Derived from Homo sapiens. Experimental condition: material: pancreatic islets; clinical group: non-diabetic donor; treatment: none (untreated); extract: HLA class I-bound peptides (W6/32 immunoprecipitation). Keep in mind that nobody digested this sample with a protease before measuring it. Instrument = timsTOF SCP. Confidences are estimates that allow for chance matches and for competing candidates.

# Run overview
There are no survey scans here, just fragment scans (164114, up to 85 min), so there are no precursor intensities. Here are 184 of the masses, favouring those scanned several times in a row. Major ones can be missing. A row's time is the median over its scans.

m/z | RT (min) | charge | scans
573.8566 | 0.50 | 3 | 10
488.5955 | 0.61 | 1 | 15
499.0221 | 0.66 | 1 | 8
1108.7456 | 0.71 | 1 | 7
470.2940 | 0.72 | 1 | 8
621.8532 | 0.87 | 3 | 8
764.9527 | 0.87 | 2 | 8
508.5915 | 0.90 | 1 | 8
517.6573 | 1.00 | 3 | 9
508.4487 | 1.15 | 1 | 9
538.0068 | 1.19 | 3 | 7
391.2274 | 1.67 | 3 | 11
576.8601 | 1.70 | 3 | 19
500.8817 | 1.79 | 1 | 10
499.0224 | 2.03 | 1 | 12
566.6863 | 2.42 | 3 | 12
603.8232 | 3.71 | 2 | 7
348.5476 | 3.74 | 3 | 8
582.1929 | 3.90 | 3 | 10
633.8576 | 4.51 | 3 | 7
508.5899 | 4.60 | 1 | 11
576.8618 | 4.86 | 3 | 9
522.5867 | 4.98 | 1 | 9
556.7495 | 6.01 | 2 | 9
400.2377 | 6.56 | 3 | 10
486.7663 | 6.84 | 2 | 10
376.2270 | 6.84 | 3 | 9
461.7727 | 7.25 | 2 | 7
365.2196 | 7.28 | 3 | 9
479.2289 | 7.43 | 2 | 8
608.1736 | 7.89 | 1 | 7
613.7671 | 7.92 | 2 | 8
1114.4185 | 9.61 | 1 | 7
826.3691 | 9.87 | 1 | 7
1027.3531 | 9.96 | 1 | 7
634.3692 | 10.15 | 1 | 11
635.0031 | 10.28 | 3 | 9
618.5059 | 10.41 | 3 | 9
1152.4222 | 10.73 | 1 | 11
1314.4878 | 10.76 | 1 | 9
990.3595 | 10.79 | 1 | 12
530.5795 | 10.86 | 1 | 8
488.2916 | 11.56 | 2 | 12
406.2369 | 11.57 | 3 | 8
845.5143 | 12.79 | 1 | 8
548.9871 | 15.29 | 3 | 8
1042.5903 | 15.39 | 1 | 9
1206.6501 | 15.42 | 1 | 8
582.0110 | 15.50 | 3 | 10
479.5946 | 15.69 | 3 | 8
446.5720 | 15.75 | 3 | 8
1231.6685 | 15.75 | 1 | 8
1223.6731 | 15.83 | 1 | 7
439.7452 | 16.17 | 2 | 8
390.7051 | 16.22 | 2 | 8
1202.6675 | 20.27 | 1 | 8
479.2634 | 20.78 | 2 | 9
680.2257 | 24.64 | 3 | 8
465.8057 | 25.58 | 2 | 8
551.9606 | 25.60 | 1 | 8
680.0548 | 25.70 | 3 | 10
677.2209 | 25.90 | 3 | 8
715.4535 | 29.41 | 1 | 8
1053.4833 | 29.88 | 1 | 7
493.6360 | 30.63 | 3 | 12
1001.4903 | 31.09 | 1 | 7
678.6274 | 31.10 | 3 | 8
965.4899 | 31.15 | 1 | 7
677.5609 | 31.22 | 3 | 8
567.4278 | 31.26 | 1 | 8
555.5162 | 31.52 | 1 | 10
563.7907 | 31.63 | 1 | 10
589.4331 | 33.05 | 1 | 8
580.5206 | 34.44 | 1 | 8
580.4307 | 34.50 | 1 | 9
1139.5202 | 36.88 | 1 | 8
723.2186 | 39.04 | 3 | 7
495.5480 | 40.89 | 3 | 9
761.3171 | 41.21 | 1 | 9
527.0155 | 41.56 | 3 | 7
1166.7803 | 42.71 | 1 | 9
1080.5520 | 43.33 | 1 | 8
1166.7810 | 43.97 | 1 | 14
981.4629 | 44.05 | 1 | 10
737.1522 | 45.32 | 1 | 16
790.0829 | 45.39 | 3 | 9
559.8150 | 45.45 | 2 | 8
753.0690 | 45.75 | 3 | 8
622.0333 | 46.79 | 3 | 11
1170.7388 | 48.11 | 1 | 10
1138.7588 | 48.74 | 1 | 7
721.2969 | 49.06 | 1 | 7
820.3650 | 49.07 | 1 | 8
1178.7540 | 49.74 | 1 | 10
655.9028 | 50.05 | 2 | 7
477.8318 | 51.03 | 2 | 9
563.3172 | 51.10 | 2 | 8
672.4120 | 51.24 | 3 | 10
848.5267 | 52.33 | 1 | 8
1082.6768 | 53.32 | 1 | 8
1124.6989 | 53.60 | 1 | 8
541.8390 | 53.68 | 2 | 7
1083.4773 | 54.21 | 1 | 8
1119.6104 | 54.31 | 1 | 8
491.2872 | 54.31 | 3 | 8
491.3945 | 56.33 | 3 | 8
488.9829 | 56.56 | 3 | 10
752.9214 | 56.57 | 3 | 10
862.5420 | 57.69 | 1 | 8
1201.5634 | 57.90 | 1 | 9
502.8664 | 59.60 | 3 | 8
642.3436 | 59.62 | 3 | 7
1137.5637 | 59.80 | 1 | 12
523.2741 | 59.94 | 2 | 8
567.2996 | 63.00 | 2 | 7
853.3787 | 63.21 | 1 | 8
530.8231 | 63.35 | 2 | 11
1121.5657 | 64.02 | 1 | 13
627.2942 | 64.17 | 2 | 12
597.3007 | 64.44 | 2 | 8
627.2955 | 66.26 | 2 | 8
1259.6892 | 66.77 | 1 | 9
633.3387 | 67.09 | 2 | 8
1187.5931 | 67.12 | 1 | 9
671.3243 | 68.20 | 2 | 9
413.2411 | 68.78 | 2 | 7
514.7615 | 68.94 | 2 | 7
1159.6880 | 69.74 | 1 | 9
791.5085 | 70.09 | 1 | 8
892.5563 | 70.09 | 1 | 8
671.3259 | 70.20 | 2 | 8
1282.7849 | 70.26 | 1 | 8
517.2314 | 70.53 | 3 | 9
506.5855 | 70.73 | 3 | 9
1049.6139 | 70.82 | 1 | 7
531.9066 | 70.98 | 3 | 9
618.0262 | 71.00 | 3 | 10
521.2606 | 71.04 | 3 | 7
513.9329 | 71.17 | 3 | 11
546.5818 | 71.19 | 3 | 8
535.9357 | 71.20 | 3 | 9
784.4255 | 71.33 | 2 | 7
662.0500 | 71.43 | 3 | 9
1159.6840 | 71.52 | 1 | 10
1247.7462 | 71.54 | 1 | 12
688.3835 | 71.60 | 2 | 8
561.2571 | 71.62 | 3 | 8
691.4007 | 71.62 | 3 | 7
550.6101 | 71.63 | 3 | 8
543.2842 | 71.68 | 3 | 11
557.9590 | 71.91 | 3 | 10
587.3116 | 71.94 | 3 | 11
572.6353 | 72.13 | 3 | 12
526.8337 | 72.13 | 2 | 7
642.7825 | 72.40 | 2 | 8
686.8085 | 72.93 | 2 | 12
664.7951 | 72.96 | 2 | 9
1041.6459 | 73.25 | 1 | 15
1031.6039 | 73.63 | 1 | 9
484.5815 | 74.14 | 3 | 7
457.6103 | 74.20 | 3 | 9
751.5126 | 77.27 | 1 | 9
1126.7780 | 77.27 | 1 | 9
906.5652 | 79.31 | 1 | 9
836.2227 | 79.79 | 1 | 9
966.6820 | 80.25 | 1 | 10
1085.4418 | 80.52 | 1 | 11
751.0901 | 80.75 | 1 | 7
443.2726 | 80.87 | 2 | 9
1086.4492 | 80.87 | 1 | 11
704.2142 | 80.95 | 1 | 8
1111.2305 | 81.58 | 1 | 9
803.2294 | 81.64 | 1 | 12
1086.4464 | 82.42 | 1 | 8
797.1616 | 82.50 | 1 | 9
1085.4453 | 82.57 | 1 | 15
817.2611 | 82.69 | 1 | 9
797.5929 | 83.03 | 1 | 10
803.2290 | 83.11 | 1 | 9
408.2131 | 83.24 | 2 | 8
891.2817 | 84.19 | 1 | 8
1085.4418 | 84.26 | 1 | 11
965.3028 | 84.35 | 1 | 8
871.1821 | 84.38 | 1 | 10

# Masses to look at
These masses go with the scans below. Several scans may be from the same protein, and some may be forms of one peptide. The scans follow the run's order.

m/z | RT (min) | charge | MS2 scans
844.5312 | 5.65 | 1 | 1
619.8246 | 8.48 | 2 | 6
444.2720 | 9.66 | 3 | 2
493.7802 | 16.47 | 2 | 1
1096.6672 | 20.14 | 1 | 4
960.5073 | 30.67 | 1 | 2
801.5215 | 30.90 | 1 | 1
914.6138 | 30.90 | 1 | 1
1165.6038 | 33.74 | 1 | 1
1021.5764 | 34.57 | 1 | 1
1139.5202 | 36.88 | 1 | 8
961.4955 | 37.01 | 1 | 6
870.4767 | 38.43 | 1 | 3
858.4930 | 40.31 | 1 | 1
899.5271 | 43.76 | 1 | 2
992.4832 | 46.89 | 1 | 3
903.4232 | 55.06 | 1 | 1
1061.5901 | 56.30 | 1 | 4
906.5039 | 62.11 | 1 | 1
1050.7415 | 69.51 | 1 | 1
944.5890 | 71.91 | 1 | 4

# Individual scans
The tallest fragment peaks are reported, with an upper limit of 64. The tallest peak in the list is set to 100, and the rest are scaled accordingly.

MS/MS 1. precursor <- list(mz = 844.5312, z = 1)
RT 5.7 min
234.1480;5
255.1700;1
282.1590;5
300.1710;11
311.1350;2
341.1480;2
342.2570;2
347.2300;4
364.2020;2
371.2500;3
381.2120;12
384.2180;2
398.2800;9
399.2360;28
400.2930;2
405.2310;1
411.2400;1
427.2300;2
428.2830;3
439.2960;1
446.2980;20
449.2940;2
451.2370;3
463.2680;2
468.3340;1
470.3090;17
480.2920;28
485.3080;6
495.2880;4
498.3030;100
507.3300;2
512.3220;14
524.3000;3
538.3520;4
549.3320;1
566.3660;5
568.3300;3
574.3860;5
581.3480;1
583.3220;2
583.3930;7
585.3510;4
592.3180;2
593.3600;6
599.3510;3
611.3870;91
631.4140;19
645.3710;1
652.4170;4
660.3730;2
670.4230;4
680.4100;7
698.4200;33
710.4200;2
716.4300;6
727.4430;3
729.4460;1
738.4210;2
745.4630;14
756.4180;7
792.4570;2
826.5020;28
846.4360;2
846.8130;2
Rank 1: VNGKVLSK
Estimated confidence: 0.99
Other candidates: none close
Peak identities:
- 234.1480: y2
- 300.1710: int. NGK
- 347.2300: y3
- 398.2800: int. GKVL
- 399.2360: b4
- 428.2830: y4-H2O
- 446.2980: y4
- 470.3090: a5
- 480.2920: b5-H2O
- 498.3030: b5
- 574.3860: y5
- 583.3930: a6
- 611.3870: b6
- 631.4140: y6
- 670.4230: a7
- 680.4100: b7-H2O
- 698.4200: b7
- 727.4430: y7-H2O
- 745.4630: y7

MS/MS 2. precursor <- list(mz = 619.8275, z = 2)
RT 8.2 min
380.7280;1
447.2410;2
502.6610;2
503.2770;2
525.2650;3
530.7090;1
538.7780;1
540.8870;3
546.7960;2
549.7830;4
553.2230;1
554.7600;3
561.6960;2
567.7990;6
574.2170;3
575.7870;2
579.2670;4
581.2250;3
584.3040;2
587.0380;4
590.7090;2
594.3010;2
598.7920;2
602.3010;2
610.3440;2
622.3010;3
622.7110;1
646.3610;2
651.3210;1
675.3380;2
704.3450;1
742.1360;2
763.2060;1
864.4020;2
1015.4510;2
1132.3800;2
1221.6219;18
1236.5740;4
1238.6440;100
Rank 1: unidentified

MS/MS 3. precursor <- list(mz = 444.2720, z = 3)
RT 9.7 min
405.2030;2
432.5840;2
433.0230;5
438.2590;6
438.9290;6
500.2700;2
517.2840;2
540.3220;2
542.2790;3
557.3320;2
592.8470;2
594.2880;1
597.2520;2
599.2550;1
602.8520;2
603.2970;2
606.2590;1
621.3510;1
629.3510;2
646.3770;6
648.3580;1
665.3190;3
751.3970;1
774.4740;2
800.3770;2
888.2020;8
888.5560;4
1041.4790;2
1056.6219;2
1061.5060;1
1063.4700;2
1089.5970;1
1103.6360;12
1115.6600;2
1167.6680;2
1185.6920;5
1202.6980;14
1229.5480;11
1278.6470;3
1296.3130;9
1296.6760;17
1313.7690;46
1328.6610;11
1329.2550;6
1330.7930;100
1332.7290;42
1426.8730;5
Rank 1: KVSELKEELKK
Estimated confidence: 0.99
Other candidates: none close
Peak identities:
- 438.2590: parent-H2O+++
- 557.3320: b5
- 592.8470: b10++
- 629.3510: y5-NH3
- 646.3770: y5
- 774.4740: y6
- 1103.6360: y9
- 1167.6680: b10-NH3
- 1185.6920: y10-NH3
- 1202.6980: y10
- 1330.7930: parent

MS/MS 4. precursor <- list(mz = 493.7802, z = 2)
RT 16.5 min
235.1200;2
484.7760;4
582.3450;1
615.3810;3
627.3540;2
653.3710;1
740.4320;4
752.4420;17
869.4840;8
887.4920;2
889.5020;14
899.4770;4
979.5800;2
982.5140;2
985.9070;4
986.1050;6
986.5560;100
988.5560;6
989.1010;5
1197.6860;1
Rank 1: PHHRVIEV
Estimated confidence: 0.99
Other candidates: none close
Peak identities:
- 235.1200: b2
- 484.7760: parent-H2O++
- 615.3810: y5
- 627.3540: b5
- 740.4320: b6
- 752.4420: y6
- 869.4840: b7
- 889.5020: y7
- 986.5560: parent

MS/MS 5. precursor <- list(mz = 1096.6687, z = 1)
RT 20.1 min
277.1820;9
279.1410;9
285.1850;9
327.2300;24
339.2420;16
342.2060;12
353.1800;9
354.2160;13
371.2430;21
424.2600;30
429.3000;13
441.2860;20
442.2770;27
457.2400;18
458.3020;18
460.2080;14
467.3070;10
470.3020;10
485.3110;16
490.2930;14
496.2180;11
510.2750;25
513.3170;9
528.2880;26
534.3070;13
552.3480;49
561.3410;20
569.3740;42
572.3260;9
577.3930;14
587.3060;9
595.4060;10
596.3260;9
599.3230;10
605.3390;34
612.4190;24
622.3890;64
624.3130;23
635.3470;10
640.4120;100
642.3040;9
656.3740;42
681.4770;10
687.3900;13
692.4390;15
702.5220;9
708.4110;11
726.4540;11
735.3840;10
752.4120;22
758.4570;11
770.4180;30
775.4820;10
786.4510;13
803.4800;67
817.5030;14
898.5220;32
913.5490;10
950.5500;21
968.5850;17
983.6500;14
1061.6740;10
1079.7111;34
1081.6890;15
Rank 1: VVKNKAYFK
Estimated confidence: 0.99
Other candidates: none close
Peak identities:
- 327.2300: b3
- 371.2430: int. KNK
- 424.2600: b4-NH3
- 441.2860: b4
- 442.2770: int. KNKA
- 457.2400: y3
- 470.3020: int. VKNK
- 510.2750: y4-H2O
- 528.2880: y4
- 552.3480: b5-NH3
- 569.3740: b5
- 612.4190: a6
- 622.3890: b6-H2O
- 640.4120: b6
- 656.3740: y5
- 770.4180: y6
- 775.4820: a7
- 786.4510: b7-NH3
- 803.4800: b7
- 898.5220: y7
- 950.5500: b8

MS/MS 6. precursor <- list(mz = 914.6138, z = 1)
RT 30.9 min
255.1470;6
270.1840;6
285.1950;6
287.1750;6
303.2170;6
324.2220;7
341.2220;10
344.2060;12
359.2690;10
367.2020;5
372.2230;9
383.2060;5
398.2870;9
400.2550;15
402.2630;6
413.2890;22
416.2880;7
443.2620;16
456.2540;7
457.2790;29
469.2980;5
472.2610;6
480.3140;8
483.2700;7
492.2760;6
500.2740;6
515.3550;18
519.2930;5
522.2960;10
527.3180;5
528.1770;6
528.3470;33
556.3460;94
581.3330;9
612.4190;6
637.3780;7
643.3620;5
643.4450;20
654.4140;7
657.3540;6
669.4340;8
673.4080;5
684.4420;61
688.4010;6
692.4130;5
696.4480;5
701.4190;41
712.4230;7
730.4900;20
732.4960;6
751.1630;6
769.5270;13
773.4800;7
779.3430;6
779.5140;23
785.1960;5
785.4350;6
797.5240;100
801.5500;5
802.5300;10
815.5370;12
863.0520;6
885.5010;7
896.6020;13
Rank 1: IASKGVKLV
Estimated confidence: 0.99
Other candidates: none close
Peak identities:
- 285.1950: int. KGV
- 287.1750: int. ASK
- 359.2690: y3
- 372.2230: int. SKGV
- 400.2550: b4
- 413.2890: int. KGVK
- 457.2790: b5
- 515.3550: y5
- 528.3470: a6
- 556.3460: b6
- 643.4450: y6
- 684.4420: b7
- 730.4900: y7
- 769.5270: a8
- 779.5140: b8-H2O
- 797.5240: b8
- 896.6020: parent-H2O

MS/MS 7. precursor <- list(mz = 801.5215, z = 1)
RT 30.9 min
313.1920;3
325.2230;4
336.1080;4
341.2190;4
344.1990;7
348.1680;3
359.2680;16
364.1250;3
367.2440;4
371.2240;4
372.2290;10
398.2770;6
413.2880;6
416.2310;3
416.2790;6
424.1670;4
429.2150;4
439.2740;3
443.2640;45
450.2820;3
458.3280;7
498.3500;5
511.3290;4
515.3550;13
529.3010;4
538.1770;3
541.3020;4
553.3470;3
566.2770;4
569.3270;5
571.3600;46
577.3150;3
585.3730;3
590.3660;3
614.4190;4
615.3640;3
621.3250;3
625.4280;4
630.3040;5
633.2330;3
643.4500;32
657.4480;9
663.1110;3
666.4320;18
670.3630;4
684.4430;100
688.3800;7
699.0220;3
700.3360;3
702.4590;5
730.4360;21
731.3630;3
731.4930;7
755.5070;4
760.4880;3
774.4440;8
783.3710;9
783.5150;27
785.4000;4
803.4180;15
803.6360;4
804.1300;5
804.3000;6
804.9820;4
Compared with scan 6, the neutral mass is about 113.09 Da lighter. Recurring here: scan 6's y3, y5 and y6. Moved by the same mass: scan 6's b6 to 443.2640 (b5 here), b7 to 571.3600 (b6 here), b8 to 684.4430 (b7 here).
Rank 1: ASKGVKLV
Estimated confidence: 0.99
Other candidates: none close
Peak identities:
- 344.1990: b4
- 359.2680: y3
- 372.2290: int. SKGV
- 398.2770: int. GVKL
- 413.2880: int. KGVK
- 443.2640: b5
- 458.3280: y4
- 515.3550: y5
- 553.3470: b6-H2O
- 571.3600: b6
- 643.4500: y6
- 666.4320: b7-H2O
- 684.4430: b7
- 783.5150: parent-H2O

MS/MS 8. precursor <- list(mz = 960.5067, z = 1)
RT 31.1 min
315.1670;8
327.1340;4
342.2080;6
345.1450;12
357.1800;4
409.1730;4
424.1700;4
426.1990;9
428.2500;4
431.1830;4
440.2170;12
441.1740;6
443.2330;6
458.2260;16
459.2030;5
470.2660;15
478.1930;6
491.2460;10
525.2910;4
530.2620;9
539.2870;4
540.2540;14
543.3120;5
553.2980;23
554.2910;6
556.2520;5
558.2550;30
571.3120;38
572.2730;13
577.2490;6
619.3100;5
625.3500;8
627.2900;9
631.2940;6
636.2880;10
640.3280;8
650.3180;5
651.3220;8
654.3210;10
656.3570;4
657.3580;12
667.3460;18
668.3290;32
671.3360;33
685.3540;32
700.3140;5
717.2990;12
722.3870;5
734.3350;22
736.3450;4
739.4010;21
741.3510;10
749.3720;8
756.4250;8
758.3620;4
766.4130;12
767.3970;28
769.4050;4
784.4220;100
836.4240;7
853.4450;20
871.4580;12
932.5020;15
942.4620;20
Rank 1: ILDQTNVSA
Estimated confidence: 0.99
Other candidates: none close
Peak identities:
- 315.1670: int. TNV
- 327.1340: int. DQT-H2O
- 342.2080: b3
- 345.1450: int. DQT
- 357.1800: int. LDQ
- 443.2330: int. QTNV
- 458.2260: int. LDQT
- 470.2660: b4
- 491.2460: y5
- 543.3120: a5
- 553.2980: b5-H2O
- 554.2910: b5-NH3
- 571.3120: b5
- 619.3100: y6
- 657.3580: a6
- 667.3460: b6-H2O
- 668.3290: b6-NH3
- 685.3540: b6
- 717.2990: y7-NH3
- 734.3350: y7
- 756.4250: a7
- 766.4130: b7-H2O
- 767.3970: b7-NH3
- 784.4220: b7
- 853.4450: b8-H2O
- 871.4580: b8

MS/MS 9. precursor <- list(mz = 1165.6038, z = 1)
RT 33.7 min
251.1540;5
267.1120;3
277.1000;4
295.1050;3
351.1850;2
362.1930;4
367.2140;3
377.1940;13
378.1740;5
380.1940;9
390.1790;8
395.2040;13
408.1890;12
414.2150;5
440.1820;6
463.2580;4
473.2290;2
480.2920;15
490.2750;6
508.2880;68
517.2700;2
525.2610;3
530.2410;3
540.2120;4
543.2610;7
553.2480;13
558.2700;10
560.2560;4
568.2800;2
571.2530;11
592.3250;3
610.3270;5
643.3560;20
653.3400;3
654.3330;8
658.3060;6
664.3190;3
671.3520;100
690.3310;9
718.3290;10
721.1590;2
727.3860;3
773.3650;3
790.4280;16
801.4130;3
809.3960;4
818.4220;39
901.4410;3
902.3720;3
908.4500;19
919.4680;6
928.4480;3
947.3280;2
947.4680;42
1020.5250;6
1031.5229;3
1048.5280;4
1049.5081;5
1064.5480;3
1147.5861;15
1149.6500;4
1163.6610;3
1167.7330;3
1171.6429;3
Rank 1: KEHLYFETV
Estimated confidence: 0.99
Other candidates: none close
Peak identities:
- 251.1540: int. HL
- 267.1120: int. EH
- 367.2140: a3
- 380.1940: int. EHL
- 395.2040: b3
- 414.2150: int. HLY
- 440.1820: int. YFE
- 480.2920: a4
- 490.2750: b4-H2O
- 508.2880: b4
- 543.2610: int. EHLY
- 643.3560: a5
- 653.3400: b5-H2O
- 654.3330: b5-NH3
- 658.3060: y5
- 671.3520: b5
- 790.4280: a6
- 818.4220: b6
- 908.4500: y7
- 919.4680: a7
- 947.4680: b7
- 1147.5861: parent-H2O

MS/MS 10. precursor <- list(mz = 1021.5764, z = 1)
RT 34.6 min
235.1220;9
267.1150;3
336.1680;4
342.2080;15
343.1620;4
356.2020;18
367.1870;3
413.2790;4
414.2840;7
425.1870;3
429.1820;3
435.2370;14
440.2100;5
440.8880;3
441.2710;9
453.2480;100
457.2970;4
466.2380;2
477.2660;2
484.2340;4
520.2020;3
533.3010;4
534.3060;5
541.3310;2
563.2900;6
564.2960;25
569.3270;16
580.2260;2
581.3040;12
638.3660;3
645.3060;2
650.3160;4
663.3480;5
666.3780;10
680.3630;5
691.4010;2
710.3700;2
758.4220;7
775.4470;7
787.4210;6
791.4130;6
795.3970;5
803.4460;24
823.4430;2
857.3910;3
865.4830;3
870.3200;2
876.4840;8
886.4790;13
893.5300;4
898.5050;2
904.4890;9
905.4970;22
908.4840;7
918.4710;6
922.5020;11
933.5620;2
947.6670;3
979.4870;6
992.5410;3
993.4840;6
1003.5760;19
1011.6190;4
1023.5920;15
Rank 1: LLDVQPHTV
Estimated confidence: 0.99
Other candidates: none close
Peak identities:
- 235.1220: int. PH
- 336.1680: int. PHT
- 342.2080: b3
- 343.1620: int. DVQ
- 356.2020: y3
- 413.2790: a4
- 435.2370: y4-H2O
- 440.2100: int. DVQP
- 441.2710: b4
- 453.2480: y4
- 541.3310: a5
- 563.2900: y5-H2O
- 569.3270: b5
- 581.3040: y5
- 663.3480: y6-NH3
- 666.3780: b6
- 680.3630: y6
- 775.4470: a7
- 795.3970: y7
- 803.4460: b7
- 876.4840: a8
- 886.4790: b8-H2O
- 904.4890: b8
- 908.4840: y8
- 1003.5760: parent-H2O

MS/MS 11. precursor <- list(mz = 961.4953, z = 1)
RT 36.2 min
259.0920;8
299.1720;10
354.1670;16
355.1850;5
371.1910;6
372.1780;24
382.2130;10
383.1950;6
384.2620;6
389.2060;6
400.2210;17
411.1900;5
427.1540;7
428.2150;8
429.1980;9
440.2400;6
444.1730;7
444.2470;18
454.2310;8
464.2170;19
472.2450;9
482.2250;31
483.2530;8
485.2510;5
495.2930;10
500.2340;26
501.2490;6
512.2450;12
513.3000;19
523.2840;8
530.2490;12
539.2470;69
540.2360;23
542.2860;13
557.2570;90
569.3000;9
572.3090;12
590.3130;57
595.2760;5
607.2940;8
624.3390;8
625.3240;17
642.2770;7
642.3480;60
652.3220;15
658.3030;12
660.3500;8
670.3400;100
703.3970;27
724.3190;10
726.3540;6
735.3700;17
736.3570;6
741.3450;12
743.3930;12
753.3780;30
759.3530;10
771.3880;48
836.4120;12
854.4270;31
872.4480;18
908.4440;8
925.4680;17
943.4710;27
Rank 1: EEIQGLTTA
Estimated confidence: 0.99
Other candidates: none close
Peak identities:
- 259.0920: b2
- 299.1720: int. IQG
- 371.1910: int. EIQ
- 372.1780: b3
- 400.2210: int. QGLT
- 428.2150: int. EIQG
- 444.2470: y5-H2O
- 472.2450: a4
- 482.2250: b4-H2O
- 500.2340: b4
- 539.2470: b5-H2O
- 557.2570: b5
- 572.3090: y6-H2O
- 590.3130: y6
- 642.3480: a6
- 670.3400: b6
- 703.3970: y7
- 743.3930: a7
- 753.3780: b7-H2O
- 771.3880: b7
- 854.4270: b8-H2O
- 943.4710: parent-H2O

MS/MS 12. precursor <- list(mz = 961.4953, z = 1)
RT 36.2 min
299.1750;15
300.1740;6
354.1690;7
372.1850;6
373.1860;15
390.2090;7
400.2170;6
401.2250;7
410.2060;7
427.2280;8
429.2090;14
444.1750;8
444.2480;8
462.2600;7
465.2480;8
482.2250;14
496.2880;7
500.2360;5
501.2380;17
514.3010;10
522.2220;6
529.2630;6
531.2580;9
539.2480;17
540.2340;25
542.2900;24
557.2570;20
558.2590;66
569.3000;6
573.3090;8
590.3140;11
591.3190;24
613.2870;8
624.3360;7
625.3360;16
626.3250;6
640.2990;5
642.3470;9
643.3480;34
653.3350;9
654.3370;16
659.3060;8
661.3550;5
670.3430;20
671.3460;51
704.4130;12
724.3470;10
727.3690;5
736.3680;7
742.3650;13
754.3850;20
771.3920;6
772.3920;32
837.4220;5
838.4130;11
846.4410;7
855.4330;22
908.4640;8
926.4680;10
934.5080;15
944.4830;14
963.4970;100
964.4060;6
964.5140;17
The same precursor as scan 11 and at about the same time. Recurring here: that scan's b3, b4, b5, b6, b7 and y6.
Rank 1: EEIQGLTTA
Estimated confidence: 0.99
Other candidates: none close
Peak identities:
- 299.1750: int. IQG
- 300.1740: int. IQG isotope
- 372.1850: b3
- 400.2170: int. QGLT
- 444.2480: y5-H2O
- 462.2600: y5
- 482.2250: b4-H2O
- 500.2360: b4
- 529.2630: a5
- 539.2480: b5-H2O
- 540.2340: b5-NH3
- 557.2570: b5
- 590.3140: y6
- 642.3470: a6
- 670.3430: b6
- 771.3920: b7

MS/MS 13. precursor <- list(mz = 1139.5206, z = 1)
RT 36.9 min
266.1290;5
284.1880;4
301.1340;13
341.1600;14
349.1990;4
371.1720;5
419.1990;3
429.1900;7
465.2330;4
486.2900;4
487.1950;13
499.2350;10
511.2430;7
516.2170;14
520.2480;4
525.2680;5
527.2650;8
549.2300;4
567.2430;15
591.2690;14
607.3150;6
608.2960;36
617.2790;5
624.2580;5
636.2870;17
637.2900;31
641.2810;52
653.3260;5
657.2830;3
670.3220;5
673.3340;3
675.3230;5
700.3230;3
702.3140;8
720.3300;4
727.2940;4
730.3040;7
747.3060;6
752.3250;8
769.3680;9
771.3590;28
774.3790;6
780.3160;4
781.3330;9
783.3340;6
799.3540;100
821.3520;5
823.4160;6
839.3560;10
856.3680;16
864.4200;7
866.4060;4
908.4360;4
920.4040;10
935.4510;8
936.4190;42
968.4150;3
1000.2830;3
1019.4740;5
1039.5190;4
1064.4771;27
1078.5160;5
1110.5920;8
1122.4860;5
Rank 1: PWSQHYHQG
Estimated confidence: 0.99
Other candidates: none close
Peak identities:
- 266.1290: int. QH
- 301.1340: int. HY
- 341.1600: y3
- 371.1720: b3
- 429.1900: int. QHY
- 487.1950: y4-NH3
- 499.2350: b4
- 516.2170: int. SQHY
- 608.2960: a5
- 624.2580: y5-NH3
- 636.2870: b5
- 641.2810: y5
- 752.3250: y6-NH3
- 771.3590: a6
- 781.3330: b6-H2O
- 799.3540: b6
- 839.3560: y7-NH3
- 856.3680: y7
- 936.4190: b7
- 1064.4771: b8
- 1122.4860: parent-NH3

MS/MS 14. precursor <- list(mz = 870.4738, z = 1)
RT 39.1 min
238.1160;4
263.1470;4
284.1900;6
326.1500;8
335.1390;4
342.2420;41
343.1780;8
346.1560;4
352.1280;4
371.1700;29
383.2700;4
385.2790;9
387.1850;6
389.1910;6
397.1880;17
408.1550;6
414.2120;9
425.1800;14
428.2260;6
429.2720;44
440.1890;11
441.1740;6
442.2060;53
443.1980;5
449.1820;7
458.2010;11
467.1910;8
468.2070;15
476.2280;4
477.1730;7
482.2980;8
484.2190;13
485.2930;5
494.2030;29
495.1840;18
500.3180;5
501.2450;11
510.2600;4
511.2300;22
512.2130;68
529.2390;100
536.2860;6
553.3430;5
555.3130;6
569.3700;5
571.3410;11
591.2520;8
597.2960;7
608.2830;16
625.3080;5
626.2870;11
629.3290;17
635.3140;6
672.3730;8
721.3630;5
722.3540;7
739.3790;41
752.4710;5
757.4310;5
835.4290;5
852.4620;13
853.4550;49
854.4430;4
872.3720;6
Rank 1: NANAASPLI
Estimated confidence: 0.99
Other candidates: none close
Peak identities:
- 342.2420: y3
- 343.1780: a4
- 371.1700: b4
- 414.2120: a5
- 425.1800: b5-NH3
- 429.2720: y4
- 442.2060: b5
- 482.2980: y5-H2O
- 500.3180: y5
- 501.2450: a6
- 511.2300: b6-H2O
- 512.2130: b6-NH3
- 529.2390: b6
- 553.3430: y6-H2O
- 571.3410: y6
- 608.2830: b7-H2O
- 626.2870: b7
- 721.3630: b8-H2O
- 722.3540: b8-NH3
- 739.3790: b8
- 852.4620: parent-H2O
- 853.4550: parent-NH3

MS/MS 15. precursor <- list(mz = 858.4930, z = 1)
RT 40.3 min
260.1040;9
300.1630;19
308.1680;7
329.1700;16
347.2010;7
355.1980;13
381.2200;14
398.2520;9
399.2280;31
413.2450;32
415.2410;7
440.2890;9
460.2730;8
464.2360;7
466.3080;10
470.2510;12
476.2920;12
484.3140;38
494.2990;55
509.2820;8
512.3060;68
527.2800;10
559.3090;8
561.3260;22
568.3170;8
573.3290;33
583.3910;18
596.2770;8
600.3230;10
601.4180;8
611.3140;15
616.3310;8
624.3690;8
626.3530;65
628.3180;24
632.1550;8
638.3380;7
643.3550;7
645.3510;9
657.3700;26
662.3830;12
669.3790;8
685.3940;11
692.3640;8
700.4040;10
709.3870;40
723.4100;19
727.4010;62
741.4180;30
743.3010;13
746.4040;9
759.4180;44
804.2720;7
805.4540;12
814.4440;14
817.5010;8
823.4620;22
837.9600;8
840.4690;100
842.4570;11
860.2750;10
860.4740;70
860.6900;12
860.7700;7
Rank 1: VPTTINTI
Estimated confidence: 0.99
Other candidates: none close
Peak identities:
- 347.2010: y3
- 381.2200: b4-H2O
- 399.2280: b4
- 413.2450: int. PTTI
- 460.2730: y4
- 484.3140: a5
- 494.2990: b5-H2O
- 512.3060: b5
- 527.2800: int. PTTIN
- 561.3260: y5
- 626.3530: b6
- 645.3510: y6-NH3
- 662.3830: y6
- 709.3870: b7-H2O
- 727.4010: b7
- 741.4180: y7-H2O
- 759.4180: y7
- 840.4690: parent-H2O

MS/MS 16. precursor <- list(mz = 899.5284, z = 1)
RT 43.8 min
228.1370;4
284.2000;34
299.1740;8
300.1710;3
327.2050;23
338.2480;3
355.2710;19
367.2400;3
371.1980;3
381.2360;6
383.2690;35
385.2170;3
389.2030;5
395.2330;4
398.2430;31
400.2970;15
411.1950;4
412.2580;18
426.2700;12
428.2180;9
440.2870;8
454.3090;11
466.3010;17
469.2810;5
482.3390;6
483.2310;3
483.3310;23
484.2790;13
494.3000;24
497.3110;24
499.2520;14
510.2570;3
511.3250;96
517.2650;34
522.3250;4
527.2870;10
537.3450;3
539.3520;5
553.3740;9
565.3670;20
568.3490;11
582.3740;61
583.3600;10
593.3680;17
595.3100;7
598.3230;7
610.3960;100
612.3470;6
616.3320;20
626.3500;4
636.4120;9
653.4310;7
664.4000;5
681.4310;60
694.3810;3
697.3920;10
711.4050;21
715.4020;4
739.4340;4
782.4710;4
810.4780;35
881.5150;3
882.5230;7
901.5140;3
Rank 1: ALVVQVAEA
Estimated confidence: 0.85
Other candidates: LAVVAGVAAE [0.10]
Peak identities, assuming the first:
- 228.1370: int. VQ
- 284.2000: b3
- 299.1740: int. QVA
- 327.2050: int. VVQ
- 355.2710: a4
- 371.1980: y4-H2O
- 383.2690: b4
- 389.2030: y4
- 398.2430: int. VQVA
- 426.2700: int. VVQV
- 428.2180: int. QVAE
- 440.2870: int. LVVQ
- 483.3310: a5
- 494.3000: b5-NH3
- 499.2520: y5-H2O
- 511.3250: b5
- 517.2650: y5
- 593.3680: b6-NH3
- 598.3230: y6-H2O
- 610.3960: b6
- 616.3320: y6
- 653.4310: a7
- 664.4000: b7-NH3
- 681.4310: b7
- 697.3920: y7-H2O
- 715.4020: y7
- 782.4710: a8
- 810.4780: b8
- 881.5150: parent-H2O

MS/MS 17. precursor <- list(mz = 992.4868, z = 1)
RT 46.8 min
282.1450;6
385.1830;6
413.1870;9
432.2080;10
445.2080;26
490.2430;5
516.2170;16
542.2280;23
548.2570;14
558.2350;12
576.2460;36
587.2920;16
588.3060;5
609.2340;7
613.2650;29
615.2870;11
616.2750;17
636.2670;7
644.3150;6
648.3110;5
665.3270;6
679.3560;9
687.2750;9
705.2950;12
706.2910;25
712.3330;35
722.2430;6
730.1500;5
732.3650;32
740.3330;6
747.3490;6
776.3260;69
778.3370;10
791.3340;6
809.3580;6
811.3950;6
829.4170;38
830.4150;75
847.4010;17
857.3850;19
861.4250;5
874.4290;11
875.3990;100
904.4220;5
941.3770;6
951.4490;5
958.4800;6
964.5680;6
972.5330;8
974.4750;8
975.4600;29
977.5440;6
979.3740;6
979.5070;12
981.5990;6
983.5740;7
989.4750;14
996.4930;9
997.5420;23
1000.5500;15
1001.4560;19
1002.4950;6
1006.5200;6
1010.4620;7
Rank 1: YPPSMEAVV
Estimated confidence: 0.99
Other candidates: none close
Peak identities:
- 282.1450: int. PPS
- 413.1870: int. PPSM
- 445.2080: b4
- 516.2170: int. PSMEA
- 542.2280: int. PPSME
- 548.2570: a5
- 558.2350: b5-H2O
- 576.2460: b5
- 613.2650: int. PPSMEA
- 615.2870: int. PSMEAV
- 687.2750: b6-H2O
- 705.2950: b6
- 732.3650: y7
- 776.3260: b7
- 811.3950: y8-H2O
- 829.4170: y8
- 847.4010: a8
- 857.3850: b8-H2O
- 875.3990: b8
- 974.4750: parent-H2O
- 975.4600: parent-NH3

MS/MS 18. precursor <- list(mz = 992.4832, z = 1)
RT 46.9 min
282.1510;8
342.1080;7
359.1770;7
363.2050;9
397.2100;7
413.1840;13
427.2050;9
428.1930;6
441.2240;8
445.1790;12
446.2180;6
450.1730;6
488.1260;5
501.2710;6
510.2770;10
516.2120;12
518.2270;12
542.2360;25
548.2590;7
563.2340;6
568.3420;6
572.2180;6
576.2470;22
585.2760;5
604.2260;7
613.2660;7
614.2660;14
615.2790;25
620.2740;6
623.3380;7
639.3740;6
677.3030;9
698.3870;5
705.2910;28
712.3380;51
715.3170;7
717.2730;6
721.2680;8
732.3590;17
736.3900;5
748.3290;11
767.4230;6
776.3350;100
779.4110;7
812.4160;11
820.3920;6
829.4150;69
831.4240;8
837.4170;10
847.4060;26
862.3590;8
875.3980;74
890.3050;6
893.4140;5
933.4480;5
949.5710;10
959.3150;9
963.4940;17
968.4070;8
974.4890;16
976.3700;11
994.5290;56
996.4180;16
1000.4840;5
Same precursor as scan 17 and at about the same time. The peaks in common include scan 17's b5, b6, b7, b8, y7 and y8.
Rank 1: YPPSMEAVV
Estimated confidence: 0.99
Other candidates: none close
Peak identities:
- 413.1840: int. PPSM
- 427.2050: b4-H2O
- 445.1790: int. PSME
- 516.2120: int. PSMEA
- 542.2360: int. PPSME
- 548.2590: a5
- 576.2470: b5
- 613.2660: int. PPSMEA
- 615.2790: int. PSMEAV
- 677.3030: a6
- 705.2910: b6
- 732.3590: y7
- 748.3290: a7
- 776.3350: b7
- 829.4150: y8
- 847.4060: a8
- 875.3980: b8

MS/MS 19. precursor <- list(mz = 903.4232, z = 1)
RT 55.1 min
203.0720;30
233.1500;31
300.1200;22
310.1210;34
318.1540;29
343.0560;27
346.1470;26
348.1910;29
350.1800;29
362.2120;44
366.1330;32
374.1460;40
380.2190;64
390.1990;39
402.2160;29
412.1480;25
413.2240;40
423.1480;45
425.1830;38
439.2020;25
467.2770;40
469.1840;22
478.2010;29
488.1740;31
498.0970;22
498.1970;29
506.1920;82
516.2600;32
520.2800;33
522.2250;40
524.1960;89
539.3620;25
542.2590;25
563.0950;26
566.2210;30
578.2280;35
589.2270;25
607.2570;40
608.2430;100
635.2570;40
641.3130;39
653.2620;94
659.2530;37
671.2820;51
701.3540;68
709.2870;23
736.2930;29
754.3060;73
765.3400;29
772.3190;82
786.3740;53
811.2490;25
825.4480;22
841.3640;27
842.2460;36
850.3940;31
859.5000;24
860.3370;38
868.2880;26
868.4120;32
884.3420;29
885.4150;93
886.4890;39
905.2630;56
Rank 1: DSYGTFTI
Estimated confidence: 0.99
Other candidates: none close
Peak identities:
- 203.0720: b2
- 233.1500: y2
- 362.2120: y3-H2O
- 366.1330: b3
- 380.2190: y3
- 423.1480: b4
- 506.1920: b5-H2O
- 520.2800: y5-H2O
- 524.1960: b5
- 653.2620: b6-H2O
- 671.2820: b6
- 701.3540: y6
- 754.3060: b7-H2O
- 772.3190: b7
- 885.4150: parent-H2O

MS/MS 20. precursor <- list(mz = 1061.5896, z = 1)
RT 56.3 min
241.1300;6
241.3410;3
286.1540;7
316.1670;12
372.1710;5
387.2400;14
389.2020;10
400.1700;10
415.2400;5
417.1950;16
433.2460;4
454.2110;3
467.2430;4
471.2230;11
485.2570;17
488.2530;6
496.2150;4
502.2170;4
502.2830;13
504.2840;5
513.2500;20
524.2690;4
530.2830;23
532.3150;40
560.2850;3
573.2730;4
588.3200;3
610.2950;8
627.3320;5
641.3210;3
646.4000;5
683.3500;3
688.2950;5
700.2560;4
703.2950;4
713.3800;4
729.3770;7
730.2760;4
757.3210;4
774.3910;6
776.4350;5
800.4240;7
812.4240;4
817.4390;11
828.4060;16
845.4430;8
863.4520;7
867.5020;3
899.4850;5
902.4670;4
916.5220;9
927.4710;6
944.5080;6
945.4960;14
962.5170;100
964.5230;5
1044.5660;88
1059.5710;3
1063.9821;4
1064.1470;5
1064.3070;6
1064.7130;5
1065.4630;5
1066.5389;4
Rank 1: REMIPFAVV
Estimated confidence: 0.99
Other candidates: none close
Peak identities:
- 286.1540: b2
- 316.1670: int. PFA
- 389.2020: a3
- 415.2400: int. PFAV
- 417.1950: b3
- 471.2230: int. EMIP
- 502.2830: a4
- 513.2500: b4-NH3
- 530.2830: b4
- 532.3150: y5
- 610.2950: b5-NH3
- 627.3320: b5
- 774.3910: b6
- 776.4350: y7
- 817.4390: a7
- 828.4060: b7-NH3
- 845.4430: b7
- 916.5220: a8
- 927.4710: b8-NH3
- 944.5080: b8
- 1044.5660: parent-NH3

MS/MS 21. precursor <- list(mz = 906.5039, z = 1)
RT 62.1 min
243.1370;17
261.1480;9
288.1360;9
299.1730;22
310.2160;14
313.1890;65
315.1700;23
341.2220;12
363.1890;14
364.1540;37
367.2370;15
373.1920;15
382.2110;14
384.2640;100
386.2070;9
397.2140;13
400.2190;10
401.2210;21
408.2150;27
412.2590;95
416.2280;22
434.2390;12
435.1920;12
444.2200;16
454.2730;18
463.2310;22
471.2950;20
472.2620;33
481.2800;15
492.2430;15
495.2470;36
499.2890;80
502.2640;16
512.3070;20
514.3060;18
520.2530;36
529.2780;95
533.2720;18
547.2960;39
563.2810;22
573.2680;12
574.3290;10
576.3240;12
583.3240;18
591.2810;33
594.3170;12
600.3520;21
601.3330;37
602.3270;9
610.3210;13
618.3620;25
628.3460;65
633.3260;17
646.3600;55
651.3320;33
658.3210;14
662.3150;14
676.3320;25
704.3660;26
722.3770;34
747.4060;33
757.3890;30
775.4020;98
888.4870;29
Rank 1: ALAGVSFEI
Estimated confidence: 0.99
Other candidates: none close
Peak identities:
- 243.1370: y2-H2O
- 261.1480: y2
- 313.1890: b4
- 315.1700: int. AGVS
- 341.2220: int. LAGV
- 364.1540: int. SFE
- 384.2640: a5
- 408.2150: y3
- 412.2590: b5
- 471.2950: a6
- 481.2800: b6-H2O
- 495.2470: y4
- 499.2890: b6
- 594.3170: y5
- 618.3620: a7
- 628.3460: b7-H2O
- 633.3260: y6-H2O
- 646.3600: b7
- 651.3320: y6
- 704.3660: y7-H2O
- 722.3770: y7
- 747.4060: a8
- 757.3890: b8-H2O
- 775.4020: b8
- 888.4870: parent-H2O

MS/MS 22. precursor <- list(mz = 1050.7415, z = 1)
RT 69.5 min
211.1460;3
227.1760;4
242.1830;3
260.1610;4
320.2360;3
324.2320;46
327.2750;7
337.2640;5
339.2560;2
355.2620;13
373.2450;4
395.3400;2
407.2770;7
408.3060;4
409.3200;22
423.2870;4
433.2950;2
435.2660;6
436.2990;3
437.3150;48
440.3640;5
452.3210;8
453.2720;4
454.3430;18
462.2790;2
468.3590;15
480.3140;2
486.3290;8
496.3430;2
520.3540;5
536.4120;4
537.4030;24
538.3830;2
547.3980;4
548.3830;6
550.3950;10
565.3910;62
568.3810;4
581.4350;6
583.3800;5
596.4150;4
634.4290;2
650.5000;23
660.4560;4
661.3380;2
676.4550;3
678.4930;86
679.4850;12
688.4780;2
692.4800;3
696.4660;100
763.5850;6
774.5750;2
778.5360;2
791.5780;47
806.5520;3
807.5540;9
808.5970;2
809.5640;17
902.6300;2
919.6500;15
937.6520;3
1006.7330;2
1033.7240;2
Rank 1: KLIPLLLQL
Estimated confidence: 0.99
Other candidates: none close
Peak identities:
- 211.1460: int. IP
- 227.1760: int. LI
- 242.1830: b2
- 260.1610: y2
- 324.2320: int. LIP
- 327.2750: a3
- 355.2620: b3
- 373.2450: y3
- 437.3150: int. LIPL
- 452.3210: b4
- 486.3290: y4
- 547.3980: b5-H2O
- 548.3830: b5-NH3
- 650.5000: a6
- 678.4930: b6
- 679.4850: b6 isotope
- 696.4660: y6
- 763.5850: a7
- 791.5780: b7
- 809.5640: y7
- 902.6300: b8-NH3
- 919.6500: b8
- 1033.7240: parent-NH3

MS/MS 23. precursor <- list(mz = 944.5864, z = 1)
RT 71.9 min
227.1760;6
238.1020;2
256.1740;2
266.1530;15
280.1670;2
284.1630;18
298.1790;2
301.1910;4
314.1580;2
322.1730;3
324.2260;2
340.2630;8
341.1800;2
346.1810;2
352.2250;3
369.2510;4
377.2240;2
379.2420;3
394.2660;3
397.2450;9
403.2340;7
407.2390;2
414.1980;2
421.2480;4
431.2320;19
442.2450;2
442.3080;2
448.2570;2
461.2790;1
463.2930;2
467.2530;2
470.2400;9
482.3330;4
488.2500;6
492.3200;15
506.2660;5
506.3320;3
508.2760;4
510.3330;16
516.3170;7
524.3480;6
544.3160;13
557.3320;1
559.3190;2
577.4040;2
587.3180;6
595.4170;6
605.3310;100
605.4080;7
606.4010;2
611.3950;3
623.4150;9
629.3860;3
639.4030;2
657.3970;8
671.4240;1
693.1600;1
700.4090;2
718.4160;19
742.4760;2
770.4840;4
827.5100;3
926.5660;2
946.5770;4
Rank 1: ILLPSVFGV
Estimated confidence: 0.99
Other candidates: none close
Peak identities:
- 227.1760: b2
- 266.1530: int. PSV-H2O
- 280.1670: int. LPS-H2O
- 284.1630: int. PSV
- 298.1790: int. LPS
- 322.1730: y3
- 324.2260: int. LLP
- 340.2630: b3
- 397.2450: int. LPSV
- 403.2340: y4-H2O
- 421.2480: y4
- 431.2320: int. PSVF
- 488.2500: int. PSVFG
- 506.3320: b5-H2O
- 508.2760: y5
- 524.3480: b5
- 587.3180: y6-H2O
- 595.4170: a6
- 605.3310: y6
- 605.4080: b6-H2O
- 606.4010: b6-H2O isotope
- 623.4150: b6
- 700.4090: y7-H2O
- 718.4160: y7
- 770.4840: b7
- 827.5100: b8
- 926.5660: parent-H2O

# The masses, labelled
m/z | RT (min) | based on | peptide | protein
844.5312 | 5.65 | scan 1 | VNGKVLSK | NOMO1 (or a close relative)
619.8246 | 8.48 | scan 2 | unknown | -
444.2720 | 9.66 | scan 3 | KVSELKEELKK | HNRNPU
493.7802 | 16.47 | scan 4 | PHHRVIEV | NOMO1 (or a close relative)
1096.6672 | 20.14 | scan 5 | VVKNKAYFK | RPL5
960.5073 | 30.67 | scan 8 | ILDQTNVSA | HNRNPU
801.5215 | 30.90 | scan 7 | ASKGVKLV | ACTN1 (or a close relative)
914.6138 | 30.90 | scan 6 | IASKGVKLV | ACTN1 (or a close relative)
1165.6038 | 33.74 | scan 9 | KEHLYFETV | NOMO1 (or a close relative)
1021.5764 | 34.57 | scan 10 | LLDVQPHTV | MPP7
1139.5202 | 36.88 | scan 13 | PWSQHYHQG | HNRNPU
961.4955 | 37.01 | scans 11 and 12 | EEIQGLTTA | ACTN1
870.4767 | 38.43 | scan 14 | NANAASPLI | NOMO1 (or a close relative)
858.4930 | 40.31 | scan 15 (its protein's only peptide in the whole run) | VPTTINTI | SAMD4A (rests on one peptide)
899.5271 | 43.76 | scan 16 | ALVVQVAEA | HEXB
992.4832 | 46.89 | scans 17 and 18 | YPPSMEAVV | NOMO1 (or a close relative)
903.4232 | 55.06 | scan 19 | DSYGTFTI | HEXB
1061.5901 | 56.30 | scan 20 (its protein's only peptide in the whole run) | REMIPFAVV | SEPTIN9 (rests on one peptide)
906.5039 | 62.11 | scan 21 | ALAGVSFEI | NOMO1 (or a close relative)
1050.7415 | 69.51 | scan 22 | KLIPLLLQL | NOMO1 (or a close relative)
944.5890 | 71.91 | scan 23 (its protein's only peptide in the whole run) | ILLPSVFGV | GPAT3 (rests on one peptide)

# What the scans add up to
- Scans 1, 4, 9, 14, 17, 18, 21 and 22: 7 peptides of BOS complex subunit NOMO1 (NOMO1, Q15155). These scans cover residues 131-138, 205-213, 381-389, 775-783, 874-882, 1031-1038 and 1179-1187 of its 1222 residues. Each could also come from a close relative.
- Scans 3, 8 and 13: 3 peptides of Heterogeneous nuclear ribonucleoprotein U (HNRNPU, Q00839). These scans cover residues 12-22, 578-586 and 815-823 of its 825 residues.
- Scans 6, 7, 11 and 12: 3 peptides of Alpha-actinin-1 (ACTN1, P12814). These scans cover residues 100-108 and 542-550 of its 892 residues. 2 of the peptides could also come from a close relative.
- Scans 16 and 19: 2 peptides of Beta-hexosaminidase subunit beta (HEXB, P07686). These scans cover residues 34-42 and 182-189 of its 556 residues.